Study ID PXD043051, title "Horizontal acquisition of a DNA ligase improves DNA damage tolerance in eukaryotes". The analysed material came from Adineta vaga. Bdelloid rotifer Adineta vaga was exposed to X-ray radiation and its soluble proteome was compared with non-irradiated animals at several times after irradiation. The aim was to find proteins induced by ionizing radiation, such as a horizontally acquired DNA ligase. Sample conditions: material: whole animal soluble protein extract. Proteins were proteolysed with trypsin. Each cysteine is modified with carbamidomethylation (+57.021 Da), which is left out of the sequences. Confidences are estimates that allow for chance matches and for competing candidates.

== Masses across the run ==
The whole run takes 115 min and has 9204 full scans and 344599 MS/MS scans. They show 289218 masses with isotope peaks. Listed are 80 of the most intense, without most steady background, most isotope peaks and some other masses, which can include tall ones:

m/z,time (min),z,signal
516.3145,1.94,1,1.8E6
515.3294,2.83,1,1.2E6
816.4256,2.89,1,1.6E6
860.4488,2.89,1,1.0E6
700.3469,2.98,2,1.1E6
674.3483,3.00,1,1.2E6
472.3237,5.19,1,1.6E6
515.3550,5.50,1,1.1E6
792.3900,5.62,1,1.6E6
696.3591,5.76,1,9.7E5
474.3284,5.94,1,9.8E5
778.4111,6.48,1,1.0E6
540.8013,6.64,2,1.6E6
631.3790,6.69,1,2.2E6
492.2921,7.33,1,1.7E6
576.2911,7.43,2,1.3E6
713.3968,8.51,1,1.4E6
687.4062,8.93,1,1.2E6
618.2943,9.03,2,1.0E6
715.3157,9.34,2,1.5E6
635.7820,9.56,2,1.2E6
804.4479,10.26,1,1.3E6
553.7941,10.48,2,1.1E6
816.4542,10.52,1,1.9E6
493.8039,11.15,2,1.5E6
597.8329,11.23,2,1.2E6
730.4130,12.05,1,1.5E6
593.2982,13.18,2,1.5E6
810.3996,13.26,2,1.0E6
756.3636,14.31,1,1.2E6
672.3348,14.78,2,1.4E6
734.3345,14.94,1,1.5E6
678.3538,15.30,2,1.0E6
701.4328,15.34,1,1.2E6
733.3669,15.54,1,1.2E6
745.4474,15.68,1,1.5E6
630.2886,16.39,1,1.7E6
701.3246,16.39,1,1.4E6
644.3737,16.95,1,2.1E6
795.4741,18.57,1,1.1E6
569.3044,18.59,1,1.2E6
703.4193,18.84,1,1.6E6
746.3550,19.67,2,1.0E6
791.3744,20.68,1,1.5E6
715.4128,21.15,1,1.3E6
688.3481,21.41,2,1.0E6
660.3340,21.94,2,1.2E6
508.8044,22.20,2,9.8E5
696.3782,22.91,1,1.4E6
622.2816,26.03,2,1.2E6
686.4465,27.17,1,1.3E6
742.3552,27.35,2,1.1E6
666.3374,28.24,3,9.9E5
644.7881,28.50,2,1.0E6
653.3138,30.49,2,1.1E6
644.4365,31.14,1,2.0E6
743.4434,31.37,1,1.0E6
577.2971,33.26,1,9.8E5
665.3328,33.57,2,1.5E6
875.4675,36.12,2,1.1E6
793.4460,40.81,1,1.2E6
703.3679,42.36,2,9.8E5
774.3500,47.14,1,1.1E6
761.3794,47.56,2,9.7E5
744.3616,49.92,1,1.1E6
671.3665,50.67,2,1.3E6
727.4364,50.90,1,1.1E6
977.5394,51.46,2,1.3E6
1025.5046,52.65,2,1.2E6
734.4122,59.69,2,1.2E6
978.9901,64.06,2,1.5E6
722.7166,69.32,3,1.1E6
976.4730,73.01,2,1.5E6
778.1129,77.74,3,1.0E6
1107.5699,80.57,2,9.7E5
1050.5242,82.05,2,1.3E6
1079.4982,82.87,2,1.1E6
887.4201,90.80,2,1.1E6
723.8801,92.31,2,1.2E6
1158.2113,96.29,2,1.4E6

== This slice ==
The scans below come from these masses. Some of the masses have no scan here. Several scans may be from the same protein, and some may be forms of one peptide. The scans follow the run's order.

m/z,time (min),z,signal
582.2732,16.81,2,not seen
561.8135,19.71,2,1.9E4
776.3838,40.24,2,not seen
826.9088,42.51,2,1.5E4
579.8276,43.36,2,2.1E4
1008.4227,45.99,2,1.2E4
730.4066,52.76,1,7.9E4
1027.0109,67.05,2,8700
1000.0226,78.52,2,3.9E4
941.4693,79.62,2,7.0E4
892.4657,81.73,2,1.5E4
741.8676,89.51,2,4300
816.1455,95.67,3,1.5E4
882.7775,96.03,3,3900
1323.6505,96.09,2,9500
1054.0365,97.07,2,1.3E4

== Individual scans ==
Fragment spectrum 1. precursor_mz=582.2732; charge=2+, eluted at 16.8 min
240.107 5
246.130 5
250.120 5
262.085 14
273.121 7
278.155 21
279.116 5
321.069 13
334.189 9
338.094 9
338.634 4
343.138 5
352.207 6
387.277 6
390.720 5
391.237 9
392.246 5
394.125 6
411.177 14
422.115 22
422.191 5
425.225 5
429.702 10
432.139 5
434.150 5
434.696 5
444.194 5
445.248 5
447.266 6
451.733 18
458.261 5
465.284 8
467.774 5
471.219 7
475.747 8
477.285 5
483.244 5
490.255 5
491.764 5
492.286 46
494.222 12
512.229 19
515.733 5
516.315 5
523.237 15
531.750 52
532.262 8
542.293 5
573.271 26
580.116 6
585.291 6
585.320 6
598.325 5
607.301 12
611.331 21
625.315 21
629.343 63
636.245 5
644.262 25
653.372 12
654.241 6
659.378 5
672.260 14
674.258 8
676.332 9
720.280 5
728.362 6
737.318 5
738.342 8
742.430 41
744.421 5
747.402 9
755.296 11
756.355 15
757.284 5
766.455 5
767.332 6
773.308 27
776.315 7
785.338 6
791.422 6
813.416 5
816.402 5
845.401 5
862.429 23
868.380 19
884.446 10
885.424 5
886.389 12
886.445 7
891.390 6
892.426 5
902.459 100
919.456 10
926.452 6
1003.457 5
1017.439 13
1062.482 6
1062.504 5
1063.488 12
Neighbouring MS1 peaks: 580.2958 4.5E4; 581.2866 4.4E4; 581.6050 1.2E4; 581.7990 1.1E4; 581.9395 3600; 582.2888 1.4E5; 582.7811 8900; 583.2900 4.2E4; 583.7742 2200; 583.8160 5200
Sequence: TCCIHTLMK 99%
Protein: AAA+ ATPase domain-containing protein (EDS130_LOCUS10542, A0A814APE8, Adineta ricciae)
Interpreted peaks: [(262.085, "b2"), (278.155, "y2"), (321.069, "internal-CC"), (391.237, "y3"), (394.125, "a3"), (422.115, "b3"), (434.150, "internal-CCI"), (434.696, "b7-H2O++"), (451.733, "y7++"), (465.284, "internal-IHTL"), (492.286, "y4"), (512.229, "internal-CIHT"), (523.237, "y8-NH3++"), (531.750, "y8++"), (573.271, "parent-H2O++"), (611.331, "y5-H2O"), (629.343, "y5"), (644.262, "a5"), (654.241, "b5-H2O"), (672.260, "b5"), (742.430, "y6"), (755.296, "b6-H2O"), (773.308, "b6"), (868.380, "b7-H2O"), (884.446, "y7-H2O"), (885.424, "y7-NH3"), (886.389, "b7"), (902.459, "y7"), (1017.439, "b8"), (1062.482, "y8")]

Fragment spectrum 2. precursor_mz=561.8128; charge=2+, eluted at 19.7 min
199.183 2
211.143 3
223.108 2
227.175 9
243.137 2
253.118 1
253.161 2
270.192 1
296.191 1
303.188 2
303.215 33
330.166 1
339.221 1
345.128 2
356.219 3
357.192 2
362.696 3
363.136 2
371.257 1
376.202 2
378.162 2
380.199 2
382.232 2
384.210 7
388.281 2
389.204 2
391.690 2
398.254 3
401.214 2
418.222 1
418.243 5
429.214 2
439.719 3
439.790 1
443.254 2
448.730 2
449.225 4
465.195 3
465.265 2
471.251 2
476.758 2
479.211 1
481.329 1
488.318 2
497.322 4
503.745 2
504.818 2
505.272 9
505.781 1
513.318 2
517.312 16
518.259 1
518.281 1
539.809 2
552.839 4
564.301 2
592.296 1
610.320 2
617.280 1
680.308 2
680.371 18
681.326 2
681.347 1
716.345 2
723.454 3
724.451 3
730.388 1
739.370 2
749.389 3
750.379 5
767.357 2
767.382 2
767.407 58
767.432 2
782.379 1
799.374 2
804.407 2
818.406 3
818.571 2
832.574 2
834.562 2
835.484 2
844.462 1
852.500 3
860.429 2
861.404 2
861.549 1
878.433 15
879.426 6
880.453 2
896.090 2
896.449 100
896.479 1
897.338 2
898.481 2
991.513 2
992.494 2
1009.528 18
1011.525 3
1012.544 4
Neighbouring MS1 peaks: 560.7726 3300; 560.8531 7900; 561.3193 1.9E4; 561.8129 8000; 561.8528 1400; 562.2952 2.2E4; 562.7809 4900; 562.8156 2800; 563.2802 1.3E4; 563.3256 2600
Sequence: IIESYVDKR 99%
Protein: AAA+ ATPase domain-containing protein (EDS130_LOCUS10542, A0A814APE8, Adineta ricciae)
Interpreted peaks: [(199.183, "a2"), (227.175, "b2"), (243.137, "internal-IE"), (303.215, "y2"), (330.166, "internal-IES"), (356.219, "b3"), (384.210, "y6++"), (401.214, "y3-NH3"), (418.243, "y3"), (439.719, "y7-H2O++"), (443.254, "b4"), (448.730, "y7++"), (505.272, "y8++"), (517.312, "y4"), (680.371, "y5"), (749.389, "y6-H2O"), (750.379, "y6-NH3"), (767.407, "y6"), (878.433, "y7-H2O"), (879.426, "y7-NH3"), (896.449, "y7"), (1009.528, "y8")]

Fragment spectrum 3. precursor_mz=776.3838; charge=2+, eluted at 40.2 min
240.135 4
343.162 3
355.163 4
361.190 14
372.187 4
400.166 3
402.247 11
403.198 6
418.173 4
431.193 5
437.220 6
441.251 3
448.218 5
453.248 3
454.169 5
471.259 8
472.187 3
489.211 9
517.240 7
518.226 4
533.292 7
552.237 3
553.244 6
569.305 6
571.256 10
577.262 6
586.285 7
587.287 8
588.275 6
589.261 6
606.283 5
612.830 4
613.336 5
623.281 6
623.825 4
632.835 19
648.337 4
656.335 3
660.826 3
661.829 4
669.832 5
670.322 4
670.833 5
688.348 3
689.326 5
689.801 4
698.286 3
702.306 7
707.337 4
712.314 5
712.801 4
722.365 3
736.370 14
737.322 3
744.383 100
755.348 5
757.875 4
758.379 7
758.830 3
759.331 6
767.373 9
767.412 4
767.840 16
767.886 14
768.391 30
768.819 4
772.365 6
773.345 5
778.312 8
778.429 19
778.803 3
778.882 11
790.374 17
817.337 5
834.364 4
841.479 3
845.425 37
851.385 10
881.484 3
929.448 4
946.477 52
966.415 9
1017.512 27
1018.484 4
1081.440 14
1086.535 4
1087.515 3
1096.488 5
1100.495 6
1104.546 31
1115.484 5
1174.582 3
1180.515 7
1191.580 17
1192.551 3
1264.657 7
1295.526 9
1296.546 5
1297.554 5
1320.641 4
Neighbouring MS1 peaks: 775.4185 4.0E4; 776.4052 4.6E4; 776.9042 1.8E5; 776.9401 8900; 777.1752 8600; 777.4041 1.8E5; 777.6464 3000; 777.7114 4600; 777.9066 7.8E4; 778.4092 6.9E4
Sequence: VNFSSATTPNMVQR 99%
Protein: AAA+ ATPase domain-containing protein (EDS130_LOCUS10542, A0A814APE8, Adineta ricciae)
Interpreted peaks: [(361.190, "b3"), (402.247, "y3"), (431.193, "b4-NH3"), (448.218, "b4"), (517.240, "b5-H2O"), (518.226, "b5-NH3"), (533.292, "y4"), (587.287, "y11-H2O++"), (588.275, "b6-H2O"), (589.261, "b6-NH3"), (606.283, "b6"), (660.826, "y12-H2O++"), (669.832, "y12++"), (689.326, "b7-H2O"), (707.337, "b7"), (744.383, "y6"), (767.373, "parent-H2O++"), (790.374, "b8-H2O"), (845.425, "y7"), (929.448, "y8-NH3"), (946.477, "y8"), (1017.512, "y9"), (1086.535, "y10-H2O"), (1087.515, "y10-NH3"), (1104.546, "y10"), (1191.580, "y11"), (1320.641, "y12-H2O")]
Probable co-eluting peptide: KQDVDDDLADFDR, 2+, precursor 776.35. Ions: b3 372.187, b4 471.259, b5 586.285, y5 623.281, y7 851.385, y8 966.415, y9 1081.440, b10 1115.484, y10 1180.515

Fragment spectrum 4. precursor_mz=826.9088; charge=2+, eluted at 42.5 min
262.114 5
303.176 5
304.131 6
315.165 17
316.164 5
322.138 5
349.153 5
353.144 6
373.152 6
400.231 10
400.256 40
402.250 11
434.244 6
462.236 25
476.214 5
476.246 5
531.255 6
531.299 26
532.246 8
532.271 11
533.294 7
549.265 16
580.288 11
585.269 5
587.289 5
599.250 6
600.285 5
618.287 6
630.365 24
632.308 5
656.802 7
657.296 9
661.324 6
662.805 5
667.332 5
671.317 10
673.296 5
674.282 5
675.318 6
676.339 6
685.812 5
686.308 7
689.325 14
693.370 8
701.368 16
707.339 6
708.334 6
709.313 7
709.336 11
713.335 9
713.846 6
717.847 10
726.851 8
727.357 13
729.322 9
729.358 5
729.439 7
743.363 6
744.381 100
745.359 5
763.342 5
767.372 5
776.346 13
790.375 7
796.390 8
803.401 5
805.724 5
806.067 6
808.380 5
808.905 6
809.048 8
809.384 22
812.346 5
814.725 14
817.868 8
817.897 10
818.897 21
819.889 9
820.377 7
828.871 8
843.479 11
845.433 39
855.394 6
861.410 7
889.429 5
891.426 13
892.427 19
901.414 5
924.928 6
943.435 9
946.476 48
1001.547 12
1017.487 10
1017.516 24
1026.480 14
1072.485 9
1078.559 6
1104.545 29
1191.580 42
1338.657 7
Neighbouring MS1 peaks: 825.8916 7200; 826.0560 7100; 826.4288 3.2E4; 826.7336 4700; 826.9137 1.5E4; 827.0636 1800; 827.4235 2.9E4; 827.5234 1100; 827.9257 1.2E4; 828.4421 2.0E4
Relative to scan 3, the neutral mass is about 101.05 Da heavier. The peaks in common include that scan's y3, y4, y6, y7, y8, y9, y10 and y11. Moved by the same mass: scan 3's b3 to 462.236 (b4 here), b4 to 549.265 (b5 here), b6 to 707.339 (b7 here), b7 to 808.380 (b8 here).
Sequence: TVNFSSATTPNMVQR 99%
Protein: AAA+ ATPase domain-containing protein (EDS130_LOCUS10542, A0A814APE8, Adineta ricciae)
Interpreted peaks: [(303.176, "y2"), (304.131, "internal-FSS-H2O"), (315.165, "b3"), (322.138, "internal-FSS"), (349.153, "internal-NFS"), (402.250, "y3"), (462.236, "b4"), (531.255, "b5-H2O"), (532.246, "b5-NH3"), (533.294, "y4"), (549.265, "b5"), (587.289, "y11-H2O++"), (618.287, "b6-H2O"), (661.324, "y12-NH3++"), (689.325, "b7-H2O"), (707.339, "b7"), (717.847, "y13-H2O++"), (726.851, "y13++"), (727.357, "y6-NH3"), (744.381, "y6"), (767.372, "y14-H2O++"), (790.375, "b8-H2O"), (808.380, "b8"), (817.897, "parent-H2O++"), (845.433, "y7"), (891.426, "b9-H2O"), (946.476, "y8"), (1017.516, "y9"), (1104.545, "y10"), (1191.580, "y11"), (1338.657, "y12")]

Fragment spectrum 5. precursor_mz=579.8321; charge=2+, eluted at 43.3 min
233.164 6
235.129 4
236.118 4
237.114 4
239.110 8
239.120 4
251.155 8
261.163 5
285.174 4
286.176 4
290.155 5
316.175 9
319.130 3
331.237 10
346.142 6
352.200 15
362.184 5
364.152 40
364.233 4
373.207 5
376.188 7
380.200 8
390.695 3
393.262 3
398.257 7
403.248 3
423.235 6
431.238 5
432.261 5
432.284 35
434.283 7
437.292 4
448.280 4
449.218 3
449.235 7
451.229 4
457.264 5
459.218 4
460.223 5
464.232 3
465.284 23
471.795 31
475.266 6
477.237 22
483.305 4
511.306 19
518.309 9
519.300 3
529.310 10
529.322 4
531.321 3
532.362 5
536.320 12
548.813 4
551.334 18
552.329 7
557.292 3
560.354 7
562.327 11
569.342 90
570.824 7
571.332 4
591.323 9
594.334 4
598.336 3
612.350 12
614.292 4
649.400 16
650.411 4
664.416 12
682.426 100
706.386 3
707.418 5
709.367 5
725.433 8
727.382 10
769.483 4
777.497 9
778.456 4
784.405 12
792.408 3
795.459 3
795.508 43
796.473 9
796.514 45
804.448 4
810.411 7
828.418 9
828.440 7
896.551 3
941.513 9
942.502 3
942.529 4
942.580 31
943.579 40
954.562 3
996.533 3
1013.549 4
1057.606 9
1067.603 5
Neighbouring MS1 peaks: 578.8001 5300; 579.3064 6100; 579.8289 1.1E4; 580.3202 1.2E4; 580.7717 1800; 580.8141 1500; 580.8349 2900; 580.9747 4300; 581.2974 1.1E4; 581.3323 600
Sequence: TDFLIHTIAK 99%
Protein: AAA+ ATPase domain-containing protein (EDS130_LOCUS10542, A0A814APE8, Adineta ricciae)
Interpreted peaks: [(233.164, "internal-FL-CO"), (261.163, "internal-FL"), (285.174, "y5++"), (286.176, "internal-TIA"), (331.237, "y3"), (346.142, "b3-H2O"), (352.200, "internal-IHT"), (364.152, "b3"), (364.233, "internal-LIH"), (376.188, "internal-DFL"), (398.257, "y7++"), (423.235, "internal-HTIA"), (432.284, "y4"), (459.218, "b4-H2O"), (465.284, "internal-LIHT"), (471.795, "y8++"), (477.237, "b4"), (511.306, "internal-FLIH"), (529.310, "y9++"), (551.334, "y5-H2O"), (569.342, "y5"), (570.824, "parent-H2O++"), (664.416, "y6-H2O"), (682.426, "y6"), (709.367, "b6-H2O"), (727.382, "b6"), (777.497, "y7-H2O"), (795.508, "y7"), (810.411, "b7-H2O"), (828.418, "b7"), (941.513, "b8"), (942.580, "y8"), (1057.606, "y9")]

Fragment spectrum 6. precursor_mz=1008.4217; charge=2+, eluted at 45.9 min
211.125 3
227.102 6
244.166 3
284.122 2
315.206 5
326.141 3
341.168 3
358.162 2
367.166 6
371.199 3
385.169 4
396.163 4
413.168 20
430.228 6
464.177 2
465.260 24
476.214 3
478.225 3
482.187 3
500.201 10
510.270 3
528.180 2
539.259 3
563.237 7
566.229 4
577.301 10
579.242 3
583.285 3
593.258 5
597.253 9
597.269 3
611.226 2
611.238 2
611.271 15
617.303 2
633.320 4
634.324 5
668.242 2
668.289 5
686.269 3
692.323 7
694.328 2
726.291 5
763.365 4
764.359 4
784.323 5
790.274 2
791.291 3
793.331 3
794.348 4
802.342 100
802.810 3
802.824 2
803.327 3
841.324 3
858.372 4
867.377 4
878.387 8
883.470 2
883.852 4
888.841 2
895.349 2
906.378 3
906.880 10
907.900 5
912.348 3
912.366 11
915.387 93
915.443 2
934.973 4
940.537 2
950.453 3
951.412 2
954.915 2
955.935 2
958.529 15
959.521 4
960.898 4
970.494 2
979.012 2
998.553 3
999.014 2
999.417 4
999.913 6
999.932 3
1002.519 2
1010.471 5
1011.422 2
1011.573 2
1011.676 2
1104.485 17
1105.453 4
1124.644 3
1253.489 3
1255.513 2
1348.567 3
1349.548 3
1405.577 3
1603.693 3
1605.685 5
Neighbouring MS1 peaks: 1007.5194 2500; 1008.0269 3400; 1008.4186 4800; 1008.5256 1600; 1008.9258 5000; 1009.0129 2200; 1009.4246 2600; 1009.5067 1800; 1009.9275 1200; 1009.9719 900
Sequence: DAPEPTGDEPEDADFDAPK 99%
Protein: AAA+ ATPase domain-containing protein (EDS130_LOCUS10542, A0A814APE8, Adineta ricciae)
Interpreted peaks: [(227.102, "internal-PE"), (244.166, "y2"), (284.122, "b3"), (315.206, "y3"), (413.168, "b4"), (430.228, "y4"), (500.201, "internal-PTGDE"), (577.301, "y5"), (593.258, "b6-H2O"), (597.253, "internal-PEPTGD"), (611.271, "b6"), (668.289, "b7"), (692.323, "y6"), (763.365, "y7"), (793.331, "y15-H2O++"), (802.342, "y15++"), (878.387, "y8"), (906.378, "y17-H2O++"), (906.880, "y17-NH3++"), (912.366, "b9"), (915.387, "y17++"), (999.417, "parent-H2O++"), (999.913, "parent-NH3++"), (1104.485, "y10"), (1253.489, "b12"), (1348.567, "y12"), (1405.577, "y13"), (1603.693, "y15")]

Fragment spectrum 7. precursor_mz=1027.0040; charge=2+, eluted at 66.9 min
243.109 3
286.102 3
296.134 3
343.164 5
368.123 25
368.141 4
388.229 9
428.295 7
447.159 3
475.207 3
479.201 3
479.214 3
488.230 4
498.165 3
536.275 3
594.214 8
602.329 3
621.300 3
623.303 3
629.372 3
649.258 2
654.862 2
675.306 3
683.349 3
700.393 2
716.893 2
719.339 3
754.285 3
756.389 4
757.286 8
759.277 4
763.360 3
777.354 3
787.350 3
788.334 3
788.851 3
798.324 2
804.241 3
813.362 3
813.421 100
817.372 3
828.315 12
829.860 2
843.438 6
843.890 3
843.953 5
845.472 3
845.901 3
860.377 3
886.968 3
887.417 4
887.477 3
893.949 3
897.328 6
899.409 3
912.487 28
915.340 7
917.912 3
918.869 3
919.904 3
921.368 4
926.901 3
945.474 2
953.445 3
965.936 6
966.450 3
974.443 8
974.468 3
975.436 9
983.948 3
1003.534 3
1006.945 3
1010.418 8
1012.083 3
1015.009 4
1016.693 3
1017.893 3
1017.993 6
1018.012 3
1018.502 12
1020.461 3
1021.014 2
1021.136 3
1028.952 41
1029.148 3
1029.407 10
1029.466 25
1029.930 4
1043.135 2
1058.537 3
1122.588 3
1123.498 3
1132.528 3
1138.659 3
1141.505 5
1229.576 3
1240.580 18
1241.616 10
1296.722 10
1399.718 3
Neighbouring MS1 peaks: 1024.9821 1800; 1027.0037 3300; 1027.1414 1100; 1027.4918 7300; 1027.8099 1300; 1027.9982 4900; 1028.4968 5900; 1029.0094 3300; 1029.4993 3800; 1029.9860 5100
Sequence: DHDPEYASILVPNVDNVR 99%
Protein: AAA+ ATPase domain-containing protein (EDS130_LOCUS10542, A0A814APE8, Adineta ricciae)
Interpreted peaks: [(368.123, "b3"), (388.229, "y3"), (447.159, "b4-H2O"), (594.214, "b5"), (602.329, "y5"), (757.286, "b6"), (813.421, "y7"), (828.315, "b7"), (843.438, "y15++"), (897.328, "b8-H2O"), (912.487, "y8"), (915.340, "b8"), (1010.418, "b9-H2O"), (1017.993, "parent-H2O++"), (1018.502, "parent-NH3++"), (1123.498, "b10-H2O"), (1138.659, "y10"), (1141.505, "b10"), (1240.580, "b11"), (1296.722, "y12")]

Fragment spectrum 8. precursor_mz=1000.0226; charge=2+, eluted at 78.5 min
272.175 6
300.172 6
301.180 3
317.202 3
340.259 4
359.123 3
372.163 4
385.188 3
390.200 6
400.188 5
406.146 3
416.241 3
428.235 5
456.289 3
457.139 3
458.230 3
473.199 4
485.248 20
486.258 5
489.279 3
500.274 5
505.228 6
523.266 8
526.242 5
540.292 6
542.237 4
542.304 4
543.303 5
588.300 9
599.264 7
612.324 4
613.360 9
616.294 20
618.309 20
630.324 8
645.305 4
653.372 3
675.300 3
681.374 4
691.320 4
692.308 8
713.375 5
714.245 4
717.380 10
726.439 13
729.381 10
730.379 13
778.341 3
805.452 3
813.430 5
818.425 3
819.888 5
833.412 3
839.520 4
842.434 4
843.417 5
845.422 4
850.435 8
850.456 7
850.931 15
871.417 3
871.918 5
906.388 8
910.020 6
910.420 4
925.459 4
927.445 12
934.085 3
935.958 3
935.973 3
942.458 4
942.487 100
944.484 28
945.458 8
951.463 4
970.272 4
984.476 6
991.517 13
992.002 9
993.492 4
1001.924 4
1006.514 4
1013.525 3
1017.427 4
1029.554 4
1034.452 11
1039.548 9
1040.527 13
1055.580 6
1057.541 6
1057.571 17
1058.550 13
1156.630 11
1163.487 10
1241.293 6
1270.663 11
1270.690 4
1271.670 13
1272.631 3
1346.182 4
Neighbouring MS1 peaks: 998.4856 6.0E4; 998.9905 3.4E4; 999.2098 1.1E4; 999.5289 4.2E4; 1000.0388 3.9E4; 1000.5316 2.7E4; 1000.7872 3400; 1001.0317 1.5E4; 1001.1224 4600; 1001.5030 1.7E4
Sequence: IWQGMINTIPQVIDNEK 99%
Protein: AAA+ ATPase domain-containing protein (EDS130_LOCUS10542, A0A814APE8, Adineta ricciae)
Interpreted peaks: [(272.175, "a2"), (300.172, "b2"), (359.123, "internal-DNE"), (390.200, "y3"), (428.235, "b3"), (485.248, "b4"), (505.228, "y4"), (588.300, "a5"), (599.264, "b5-NH3"), (616.294, "b5"), (618.309, "y5"), (717.380, "y6"), (729.381, "b6"), (843.417, "b7"), (845.422, "y7"), (850.435, "y15++"), (850.931, "y15++ isotope"), (925.459, "y8-NH3"), (927.445, "b8-NH3"), (942.487, "y8"), (944.484, "b8"), (991.517, "parent-NH3++"), (1029.554, "a9"), (1039.548, "b9-H2O"), (1040.527, "b9-NH3"), (1055.580, "y9"), (1057.541, "b9"), (1156.630, "y10"), (1270.663, "y11"), (1271.670, "y11 isotope")]

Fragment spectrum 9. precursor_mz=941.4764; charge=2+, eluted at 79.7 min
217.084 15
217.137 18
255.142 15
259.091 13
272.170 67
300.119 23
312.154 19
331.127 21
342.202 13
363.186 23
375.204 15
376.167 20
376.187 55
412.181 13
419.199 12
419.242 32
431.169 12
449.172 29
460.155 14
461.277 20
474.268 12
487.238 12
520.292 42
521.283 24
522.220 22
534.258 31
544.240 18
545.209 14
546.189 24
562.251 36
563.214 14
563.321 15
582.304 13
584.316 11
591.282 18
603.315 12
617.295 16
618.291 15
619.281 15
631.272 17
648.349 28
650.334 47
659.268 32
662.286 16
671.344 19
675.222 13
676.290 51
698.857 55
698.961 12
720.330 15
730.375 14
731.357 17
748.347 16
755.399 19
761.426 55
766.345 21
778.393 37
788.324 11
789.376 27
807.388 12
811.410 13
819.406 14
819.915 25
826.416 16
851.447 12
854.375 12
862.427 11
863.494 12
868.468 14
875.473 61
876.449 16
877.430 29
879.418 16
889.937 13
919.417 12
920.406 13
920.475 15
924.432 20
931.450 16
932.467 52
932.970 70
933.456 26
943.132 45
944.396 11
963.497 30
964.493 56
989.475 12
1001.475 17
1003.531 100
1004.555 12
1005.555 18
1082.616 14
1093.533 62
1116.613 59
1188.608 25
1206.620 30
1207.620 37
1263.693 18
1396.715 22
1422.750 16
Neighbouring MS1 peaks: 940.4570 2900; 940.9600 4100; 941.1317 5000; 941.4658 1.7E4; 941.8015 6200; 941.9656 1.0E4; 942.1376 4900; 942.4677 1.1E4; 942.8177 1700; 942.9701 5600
Sequence: unknown

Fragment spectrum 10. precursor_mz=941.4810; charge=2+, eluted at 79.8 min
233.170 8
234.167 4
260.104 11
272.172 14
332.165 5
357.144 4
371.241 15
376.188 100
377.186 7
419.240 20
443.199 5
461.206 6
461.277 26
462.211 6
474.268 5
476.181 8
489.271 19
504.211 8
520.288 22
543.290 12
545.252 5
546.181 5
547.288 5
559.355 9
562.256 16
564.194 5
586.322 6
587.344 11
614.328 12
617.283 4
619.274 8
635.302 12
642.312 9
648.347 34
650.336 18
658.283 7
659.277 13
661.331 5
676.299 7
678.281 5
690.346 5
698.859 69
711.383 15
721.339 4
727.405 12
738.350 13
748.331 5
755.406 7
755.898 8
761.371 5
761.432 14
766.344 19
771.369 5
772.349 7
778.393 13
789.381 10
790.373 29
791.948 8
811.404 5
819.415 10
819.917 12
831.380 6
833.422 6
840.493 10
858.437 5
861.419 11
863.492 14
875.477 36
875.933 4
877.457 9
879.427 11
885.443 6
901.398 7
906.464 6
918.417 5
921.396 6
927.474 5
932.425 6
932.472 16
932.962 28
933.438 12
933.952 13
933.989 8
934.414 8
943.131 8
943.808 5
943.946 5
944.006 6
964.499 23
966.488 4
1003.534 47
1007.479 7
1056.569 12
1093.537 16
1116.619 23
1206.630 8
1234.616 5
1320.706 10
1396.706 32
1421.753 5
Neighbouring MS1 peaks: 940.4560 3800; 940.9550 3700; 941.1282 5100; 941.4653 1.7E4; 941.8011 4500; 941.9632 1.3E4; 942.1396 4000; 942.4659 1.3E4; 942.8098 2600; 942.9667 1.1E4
Sequence: unidentified

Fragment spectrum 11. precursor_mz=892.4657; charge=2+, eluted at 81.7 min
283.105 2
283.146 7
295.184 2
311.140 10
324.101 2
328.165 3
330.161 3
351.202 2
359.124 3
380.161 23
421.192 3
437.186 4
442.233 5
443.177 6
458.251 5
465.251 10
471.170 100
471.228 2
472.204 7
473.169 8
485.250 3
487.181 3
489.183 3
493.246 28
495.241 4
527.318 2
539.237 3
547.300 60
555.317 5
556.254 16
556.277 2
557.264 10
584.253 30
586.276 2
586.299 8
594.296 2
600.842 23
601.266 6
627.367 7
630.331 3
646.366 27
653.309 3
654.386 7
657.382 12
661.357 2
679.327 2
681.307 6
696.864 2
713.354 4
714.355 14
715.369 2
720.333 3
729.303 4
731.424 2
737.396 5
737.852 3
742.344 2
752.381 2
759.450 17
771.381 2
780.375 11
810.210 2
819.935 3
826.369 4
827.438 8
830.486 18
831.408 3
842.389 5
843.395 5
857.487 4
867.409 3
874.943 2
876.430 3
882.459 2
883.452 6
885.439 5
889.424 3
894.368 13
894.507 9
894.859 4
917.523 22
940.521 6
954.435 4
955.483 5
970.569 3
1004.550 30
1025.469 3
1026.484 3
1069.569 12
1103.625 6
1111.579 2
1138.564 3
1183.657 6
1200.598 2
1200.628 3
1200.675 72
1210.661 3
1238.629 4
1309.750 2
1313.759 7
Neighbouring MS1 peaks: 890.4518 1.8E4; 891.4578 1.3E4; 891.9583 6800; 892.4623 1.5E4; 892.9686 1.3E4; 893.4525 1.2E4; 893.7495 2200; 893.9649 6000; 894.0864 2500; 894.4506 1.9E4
Sequence: INDEQIELLQTYFR selected as M+2 80%
Protein: AAA+ ATPase domain-containing protein (EDS130_LOCUS10542, A0A814APE8, Adineta ricciae), if the peptide is right
Interpreted peaks: [(472.204, "b4"), (485.250, "y3"), (586.299, "y4"), (713.354, "b6"), (714.355, "y5"), (827.438, "y6"), (842.389, "b7"), (843.395, "b7 isotope"), (882.459, "parent-H2O++"), (940.521, "y7"), (955.483, "b8"), (1069.569, "y8")]

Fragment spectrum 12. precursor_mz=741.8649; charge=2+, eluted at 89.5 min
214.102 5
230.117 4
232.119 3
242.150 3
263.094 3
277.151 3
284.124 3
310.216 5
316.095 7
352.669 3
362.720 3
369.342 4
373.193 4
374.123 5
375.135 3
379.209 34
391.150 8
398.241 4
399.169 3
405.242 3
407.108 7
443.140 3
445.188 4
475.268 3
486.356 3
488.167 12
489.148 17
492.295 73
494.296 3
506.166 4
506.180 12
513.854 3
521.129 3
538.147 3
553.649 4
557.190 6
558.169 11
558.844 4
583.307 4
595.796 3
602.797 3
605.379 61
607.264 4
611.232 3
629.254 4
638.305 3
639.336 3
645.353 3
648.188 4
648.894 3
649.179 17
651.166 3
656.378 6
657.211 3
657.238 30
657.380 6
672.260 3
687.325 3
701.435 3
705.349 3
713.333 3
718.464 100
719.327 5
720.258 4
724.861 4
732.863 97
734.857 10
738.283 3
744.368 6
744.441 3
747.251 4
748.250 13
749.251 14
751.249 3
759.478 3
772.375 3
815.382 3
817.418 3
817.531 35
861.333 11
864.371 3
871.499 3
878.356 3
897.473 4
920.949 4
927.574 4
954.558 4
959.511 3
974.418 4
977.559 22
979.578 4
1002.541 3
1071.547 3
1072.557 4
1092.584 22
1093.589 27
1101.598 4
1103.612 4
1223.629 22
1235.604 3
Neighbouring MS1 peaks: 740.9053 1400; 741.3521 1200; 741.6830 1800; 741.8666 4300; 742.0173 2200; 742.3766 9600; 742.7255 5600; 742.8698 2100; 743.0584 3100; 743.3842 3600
Sequence: QMMDCVLILFGR 99%
Protein: AAA+ ATPase domain-containing protein (EDS130_LOCUS10542, A0A814APE8, Adineta ricciae)
Interpreted peaks: [(373.193, "internal-CVL"), (374.123, "b3-NH3"), (375.135, "internal-DCV"), (379.209, "y3"), (391.150, "b3"), (407.108, "internal-MDC"), (475.268, "y4-NH3"), (488.167, "b4-H2O"), (489.148, "b4-NH3"), (492.295, "y4"), (506.180, "b4"), (538.147, "internal-MMDC"), (605.379, "y5"), (648.188, "b5-H2O"), (649.179, "b5-NH3"), (701.435, "y6-NH3"), (718.464, "y6"), (732.863, "parent-H2O++"), (747.251, "b6-H2O"), (748.250, "b6-NH3"), (817.531, "y7"), (861.333, "b7-NH3"), (878.356, "b7"), (974.418, "b8-NH3"), (977.559, "y8"), (1092.584, "y9"), (1093.589, "y9 isotope"), (1223.629, "y10")]

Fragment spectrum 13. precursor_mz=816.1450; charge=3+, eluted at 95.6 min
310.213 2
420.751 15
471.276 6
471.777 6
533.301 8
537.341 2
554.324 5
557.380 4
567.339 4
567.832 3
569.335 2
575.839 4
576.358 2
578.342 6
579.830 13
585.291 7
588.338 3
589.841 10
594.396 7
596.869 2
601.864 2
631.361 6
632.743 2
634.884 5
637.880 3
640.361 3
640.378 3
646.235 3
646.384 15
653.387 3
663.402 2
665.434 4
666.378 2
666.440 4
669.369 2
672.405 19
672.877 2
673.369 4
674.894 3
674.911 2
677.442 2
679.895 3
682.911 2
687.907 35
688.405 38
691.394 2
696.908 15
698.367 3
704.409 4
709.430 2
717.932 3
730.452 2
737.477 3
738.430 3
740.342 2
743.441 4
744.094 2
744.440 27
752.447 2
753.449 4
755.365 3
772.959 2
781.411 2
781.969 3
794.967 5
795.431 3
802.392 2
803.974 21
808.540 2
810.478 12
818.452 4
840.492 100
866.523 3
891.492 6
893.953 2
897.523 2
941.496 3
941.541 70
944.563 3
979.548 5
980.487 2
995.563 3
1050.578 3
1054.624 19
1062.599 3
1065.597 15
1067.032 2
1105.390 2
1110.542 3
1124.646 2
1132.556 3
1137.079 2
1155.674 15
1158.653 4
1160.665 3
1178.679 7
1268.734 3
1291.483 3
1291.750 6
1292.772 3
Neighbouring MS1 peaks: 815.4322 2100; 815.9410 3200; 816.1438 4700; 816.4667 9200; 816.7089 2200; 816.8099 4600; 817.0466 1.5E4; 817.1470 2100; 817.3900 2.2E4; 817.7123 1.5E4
Sequence: AKPALLAAEEALLTITPADIAVVR 90%
Protein: AAA+ ATPase domain-containing protein (EDS130_LOCUS10542, A0A814APE8, Adineta ricciae)
Interpreted peaks: [(420.751, "y8++"), (471.276, "y9++"), (471.777, "y9++ isotope"), (533.301, "b11++"), (537.341, "internal-PALLAA"), (557.380, "y5"), (569.335, "y11-H2O++"), (578.342, "y11++"), (589.841, "b12++"), (594.396, "b6"), (634.884, "y12++"), (646.384, "b13++"), (665.434, "b7"), (672.405, "y6"), (682.911, "y13-NH3++"), (687.907, "b14-H2O++"), (688.405, "b14-H2O++ isotope"), (696.908, "b14++"), (717.932, "y14-H2O++"), (743.441, "y7"), (744.440, "b15-H2O++"), (753.449, "b15++"), (794.967, "b16-H2O++"), (803.974, "b16++"), (810.478, "parent-NH3+++"), (840.492, "y8"), (941.541, "y9"), (1054.624, "y10"), (1065.597, "b11"), (1155.674, "y11"), (1160.665, "b12-H2O"), (1178.679, "b12"), (1291.750, "b13")]

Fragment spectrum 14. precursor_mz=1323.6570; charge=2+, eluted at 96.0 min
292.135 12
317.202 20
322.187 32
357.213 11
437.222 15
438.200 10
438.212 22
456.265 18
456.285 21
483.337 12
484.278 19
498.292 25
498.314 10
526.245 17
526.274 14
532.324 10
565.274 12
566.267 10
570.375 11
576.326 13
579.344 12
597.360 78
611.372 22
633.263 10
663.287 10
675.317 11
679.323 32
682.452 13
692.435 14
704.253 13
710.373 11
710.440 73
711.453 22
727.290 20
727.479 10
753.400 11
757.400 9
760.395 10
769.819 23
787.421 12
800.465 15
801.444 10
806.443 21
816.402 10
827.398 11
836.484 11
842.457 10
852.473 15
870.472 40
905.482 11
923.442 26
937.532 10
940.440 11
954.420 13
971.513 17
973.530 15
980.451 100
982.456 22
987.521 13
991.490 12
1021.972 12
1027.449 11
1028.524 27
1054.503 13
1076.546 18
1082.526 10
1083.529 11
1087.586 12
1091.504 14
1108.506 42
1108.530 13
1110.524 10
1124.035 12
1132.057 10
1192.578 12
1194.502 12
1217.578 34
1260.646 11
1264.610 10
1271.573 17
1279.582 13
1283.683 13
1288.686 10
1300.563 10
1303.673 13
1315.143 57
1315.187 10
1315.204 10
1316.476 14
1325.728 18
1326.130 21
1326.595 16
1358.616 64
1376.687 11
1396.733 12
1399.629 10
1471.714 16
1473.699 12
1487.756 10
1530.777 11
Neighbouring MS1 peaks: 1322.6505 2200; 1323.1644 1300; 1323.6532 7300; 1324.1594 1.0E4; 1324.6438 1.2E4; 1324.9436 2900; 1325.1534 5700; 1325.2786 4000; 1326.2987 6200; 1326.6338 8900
Sequence: LVGDVLLCTGFLSYQGPFNQDFR 99%
Protein: AAA+ ATPase domain-containing protein (EDS130_LOCUS10542, A0A814APE8, Adineta ricciae)
Interpreted peaks: [(322.187, "y2"), (437.222, "y3"), (484.278, "b5"), (565.274, "y4"), (579.344, "b6-H2O"), (597.360, "b6"), (679.323, "y5"), (682.452, "a7"), (692.435, "b7-H2O"), (710.440, "b7"), (852.473, "b8-H2O"), (870.472, "b8"), (923.442, "y7"), (971.513, "b9"), (980.451, "y8"), (1091.504, "y9-NH3"), (1108.506, "y9"), (1217.578, "y21++"), (1271.573, "y10"), (1288.686, "b12"), (1315.143, "parent-NH3++"), (1358.616, "y11"), (1471.714, "y12")]

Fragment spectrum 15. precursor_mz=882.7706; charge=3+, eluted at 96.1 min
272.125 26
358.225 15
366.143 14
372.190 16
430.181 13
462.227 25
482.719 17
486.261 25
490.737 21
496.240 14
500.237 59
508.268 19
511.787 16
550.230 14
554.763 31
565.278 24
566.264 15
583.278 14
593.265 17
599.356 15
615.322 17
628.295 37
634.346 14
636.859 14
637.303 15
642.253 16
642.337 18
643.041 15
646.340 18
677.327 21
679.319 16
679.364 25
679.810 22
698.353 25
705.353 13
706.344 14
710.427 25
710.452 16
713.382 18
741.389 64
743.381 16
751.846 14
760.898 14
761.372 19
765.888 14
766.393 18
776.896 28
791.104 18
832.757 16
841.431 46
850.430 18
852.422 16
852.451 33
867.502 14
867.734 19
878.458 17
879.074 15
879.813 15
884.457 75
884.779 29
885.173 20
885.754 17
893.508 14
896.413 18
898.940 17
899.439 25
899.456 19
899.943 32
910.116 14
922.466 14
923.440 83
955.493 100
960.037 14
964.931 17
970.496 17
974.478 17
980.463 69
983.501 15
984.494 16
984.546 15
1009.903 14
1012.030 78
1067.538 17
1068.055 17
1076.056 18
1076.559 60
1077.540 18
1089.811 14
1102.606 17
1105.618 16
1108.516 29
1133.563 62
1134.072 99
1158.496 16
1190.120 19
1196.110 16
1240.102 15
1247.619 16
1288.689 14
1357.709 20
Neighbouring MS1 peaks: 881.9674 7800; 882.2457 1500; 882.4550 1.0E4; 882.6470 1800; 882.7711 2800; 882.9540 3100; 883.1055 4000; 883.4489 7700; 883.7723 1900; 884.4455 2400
Same neutral mass as scan 14, at another charge and at about the same time. Shared peaks include scan 14's b7, b12, y4, y5, y7, y8 and y9.
Sequence: LVGDVLLCTGFLSYQGPFNQDFR 90%
Protein: AAA+ ATPase domain-containing protein (EDS130_LOCUS10542, A0A814APE8, Adineta ricciae)
Interpreted peaks: [(462.227, "y7++"), (490.737, "y8++"), (554.763, "y9++"), (565.278, "y4"), (679.319, "y5"), (679.810, "y11++"), (710.452, "b7"), (852.451, "b8-H2O"), (923.440, "y7"), (980.463, "y8"), (1108.516, "y9"), (1288.689, "b12"), (1357.709, "b13-H2O")]

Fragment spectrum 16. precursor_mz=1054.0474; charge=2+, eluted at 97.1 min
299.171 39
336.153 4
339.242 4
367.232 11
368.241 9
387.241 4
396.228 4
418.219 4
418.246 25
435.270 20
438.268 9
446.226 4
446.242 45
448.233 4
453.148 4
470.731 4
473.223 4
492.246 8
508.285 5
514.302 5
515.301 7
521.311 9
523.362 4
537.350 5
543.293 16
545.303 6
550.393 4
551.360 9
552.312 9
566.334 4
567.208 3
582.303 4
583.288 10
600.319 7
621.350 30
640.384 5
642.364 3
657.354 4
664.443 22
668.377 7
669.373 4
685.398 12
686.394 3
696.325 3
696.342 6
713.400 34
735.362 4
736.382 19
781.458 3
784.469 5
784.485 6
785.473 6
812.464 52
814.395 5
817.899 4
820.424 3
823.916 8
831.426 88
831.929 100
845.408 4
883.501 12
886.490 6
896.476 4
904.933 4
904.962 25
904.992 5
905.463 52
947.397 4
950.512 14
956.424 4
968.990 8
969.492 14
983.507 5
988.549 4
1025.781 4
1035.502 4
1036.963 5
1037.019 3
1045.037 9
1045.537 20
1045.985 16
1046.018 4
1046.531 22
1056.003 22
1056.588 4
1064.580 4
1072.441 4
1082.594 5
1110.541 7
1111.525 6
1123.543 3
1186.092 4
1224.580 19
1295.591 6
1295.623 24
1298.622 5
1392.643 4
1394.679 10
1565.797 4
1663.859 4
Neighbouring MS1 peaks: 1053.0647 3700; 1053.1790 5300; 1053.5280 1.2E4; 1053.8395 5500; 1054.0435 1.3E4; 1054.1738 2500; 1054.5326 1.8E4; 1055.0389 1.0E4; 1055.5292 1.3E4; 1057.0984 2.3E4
Sequence: GLQFPGLVANCTIDWFLR 99%
Protein: AAA+ ATPase domain-containing protein (EDS130_LOCUS10542, A0A814APE8, Adineta ricciae)
Interpreted peaks: [(299.171, "b3"), (367.232, "internal-PGLV"), (418.246, "y3-NH3"), (435.270, "y3"), (446.242, "b4"), (515.301, "a5"), (543.293, "b5"), (552.312, "internal-PGLVAN"), (582.303, "b6-H2O"), (583.288, "b6-NH3"), (600.319, "b6"), (621.350, "y4"), (685.398, "a7"), (713.400, "b7"), (736.382, "y5"), (784.469, "a8"), (812.464, "b8"), (831.426, "y14++"), (831.929, "y14++ isotope"), (883.501, "b9"), (904.962, "y15++"), (905.463, "y15++ isotope"), (950.512, "y7"), (968.990, "y16++"), (969.492, "y16++ isotope"), (1045.037, "parent-H2O++"), (1045.537, "parent-NH3++"), (1110.541, "y8"), (1224.580, "y9"), (1295.623, "y10"), (1394.679, "y11")]

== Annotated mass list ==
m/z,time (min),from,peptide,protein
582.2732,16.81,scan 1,TCCIHTLMK,AAA+ ATPase domain-containing protein (A0A814APE8)
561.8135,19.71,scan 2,IIESYVDKR,AAA+ ATPase domain-containing protein (A0A814APE8)
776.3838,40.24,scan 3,VNFSSATTPNMVQR,AAA+ ATPase domain-containing protein (A0A814APE8)
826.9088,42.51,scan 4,TVNFSSATTPNMVQR,AAA+ ATPase domain-containing protein (A0A814APE8)
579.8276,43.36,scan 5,TDFLIHTIAK,AAA+ ATPase domain-containing protein (A0A814APE8)
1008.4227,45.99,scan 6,DAPEPTGDEPEDADFDAPK,AAA+ ATPase domain-containing protein (A0A814APE8)
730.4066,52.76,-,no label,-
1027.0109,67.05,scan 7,DHDPEYASILVPNVDNVR,AAA+ ATPase domain-containing protein (A0A814APE8)
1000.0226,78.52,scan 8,IWQGMINTIPQVIDNEK,AAA+ ATPase domain-containing protein (A0A814APE8)
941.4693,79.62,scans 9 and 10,no label,-
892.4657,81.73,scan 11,INDEQIELLQTYFR selected as M+2 (uncertain),"AAA+ ATPase domain-containing protein (A0A814APE8), if the peptide is right"
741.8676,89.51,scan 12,QMMDCVLILFGR,AAA+ ATPase domain-containing protein (A0A814APE8)
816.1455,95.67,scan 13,AKPALLAAEEALLTITPADIAVVR,AAA+ ATPase domain-containing protein (A0A814APE8)
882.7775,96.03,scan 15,LVGDVLLCTGFLSYQGPFNQDFR,AAA+ ATPase domain-containing protein (A0A814APE8)
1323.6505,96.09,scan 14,LVGDVLLCTGFLSYQGPFNQDFR,AAA+ ATPase domain-containing protein (A0A814APE8)
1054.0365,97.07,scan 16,GLQFPGLVANCTIDWFLR,AAA+ ATPase domain-containing protein (A0A814APE8)

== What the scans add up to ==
- Scans 1, 2, 3, 4, 5, 6, 7, 8, 12, 13, 14, 15 and 16: 12 peptides of AAA+ ATPase domain-containing protein (EDS130_LOCUS10542, A0A814APE8, Adineta ricciae). These scans cover residues 2393-2401, 2683-2710, 2745-2768, 2929-2945, 3004-3022, 3226-3243, 3414-3437, 3448-3459 and 3645-3667 of its 4768 residues. Scan 11 may belong here too.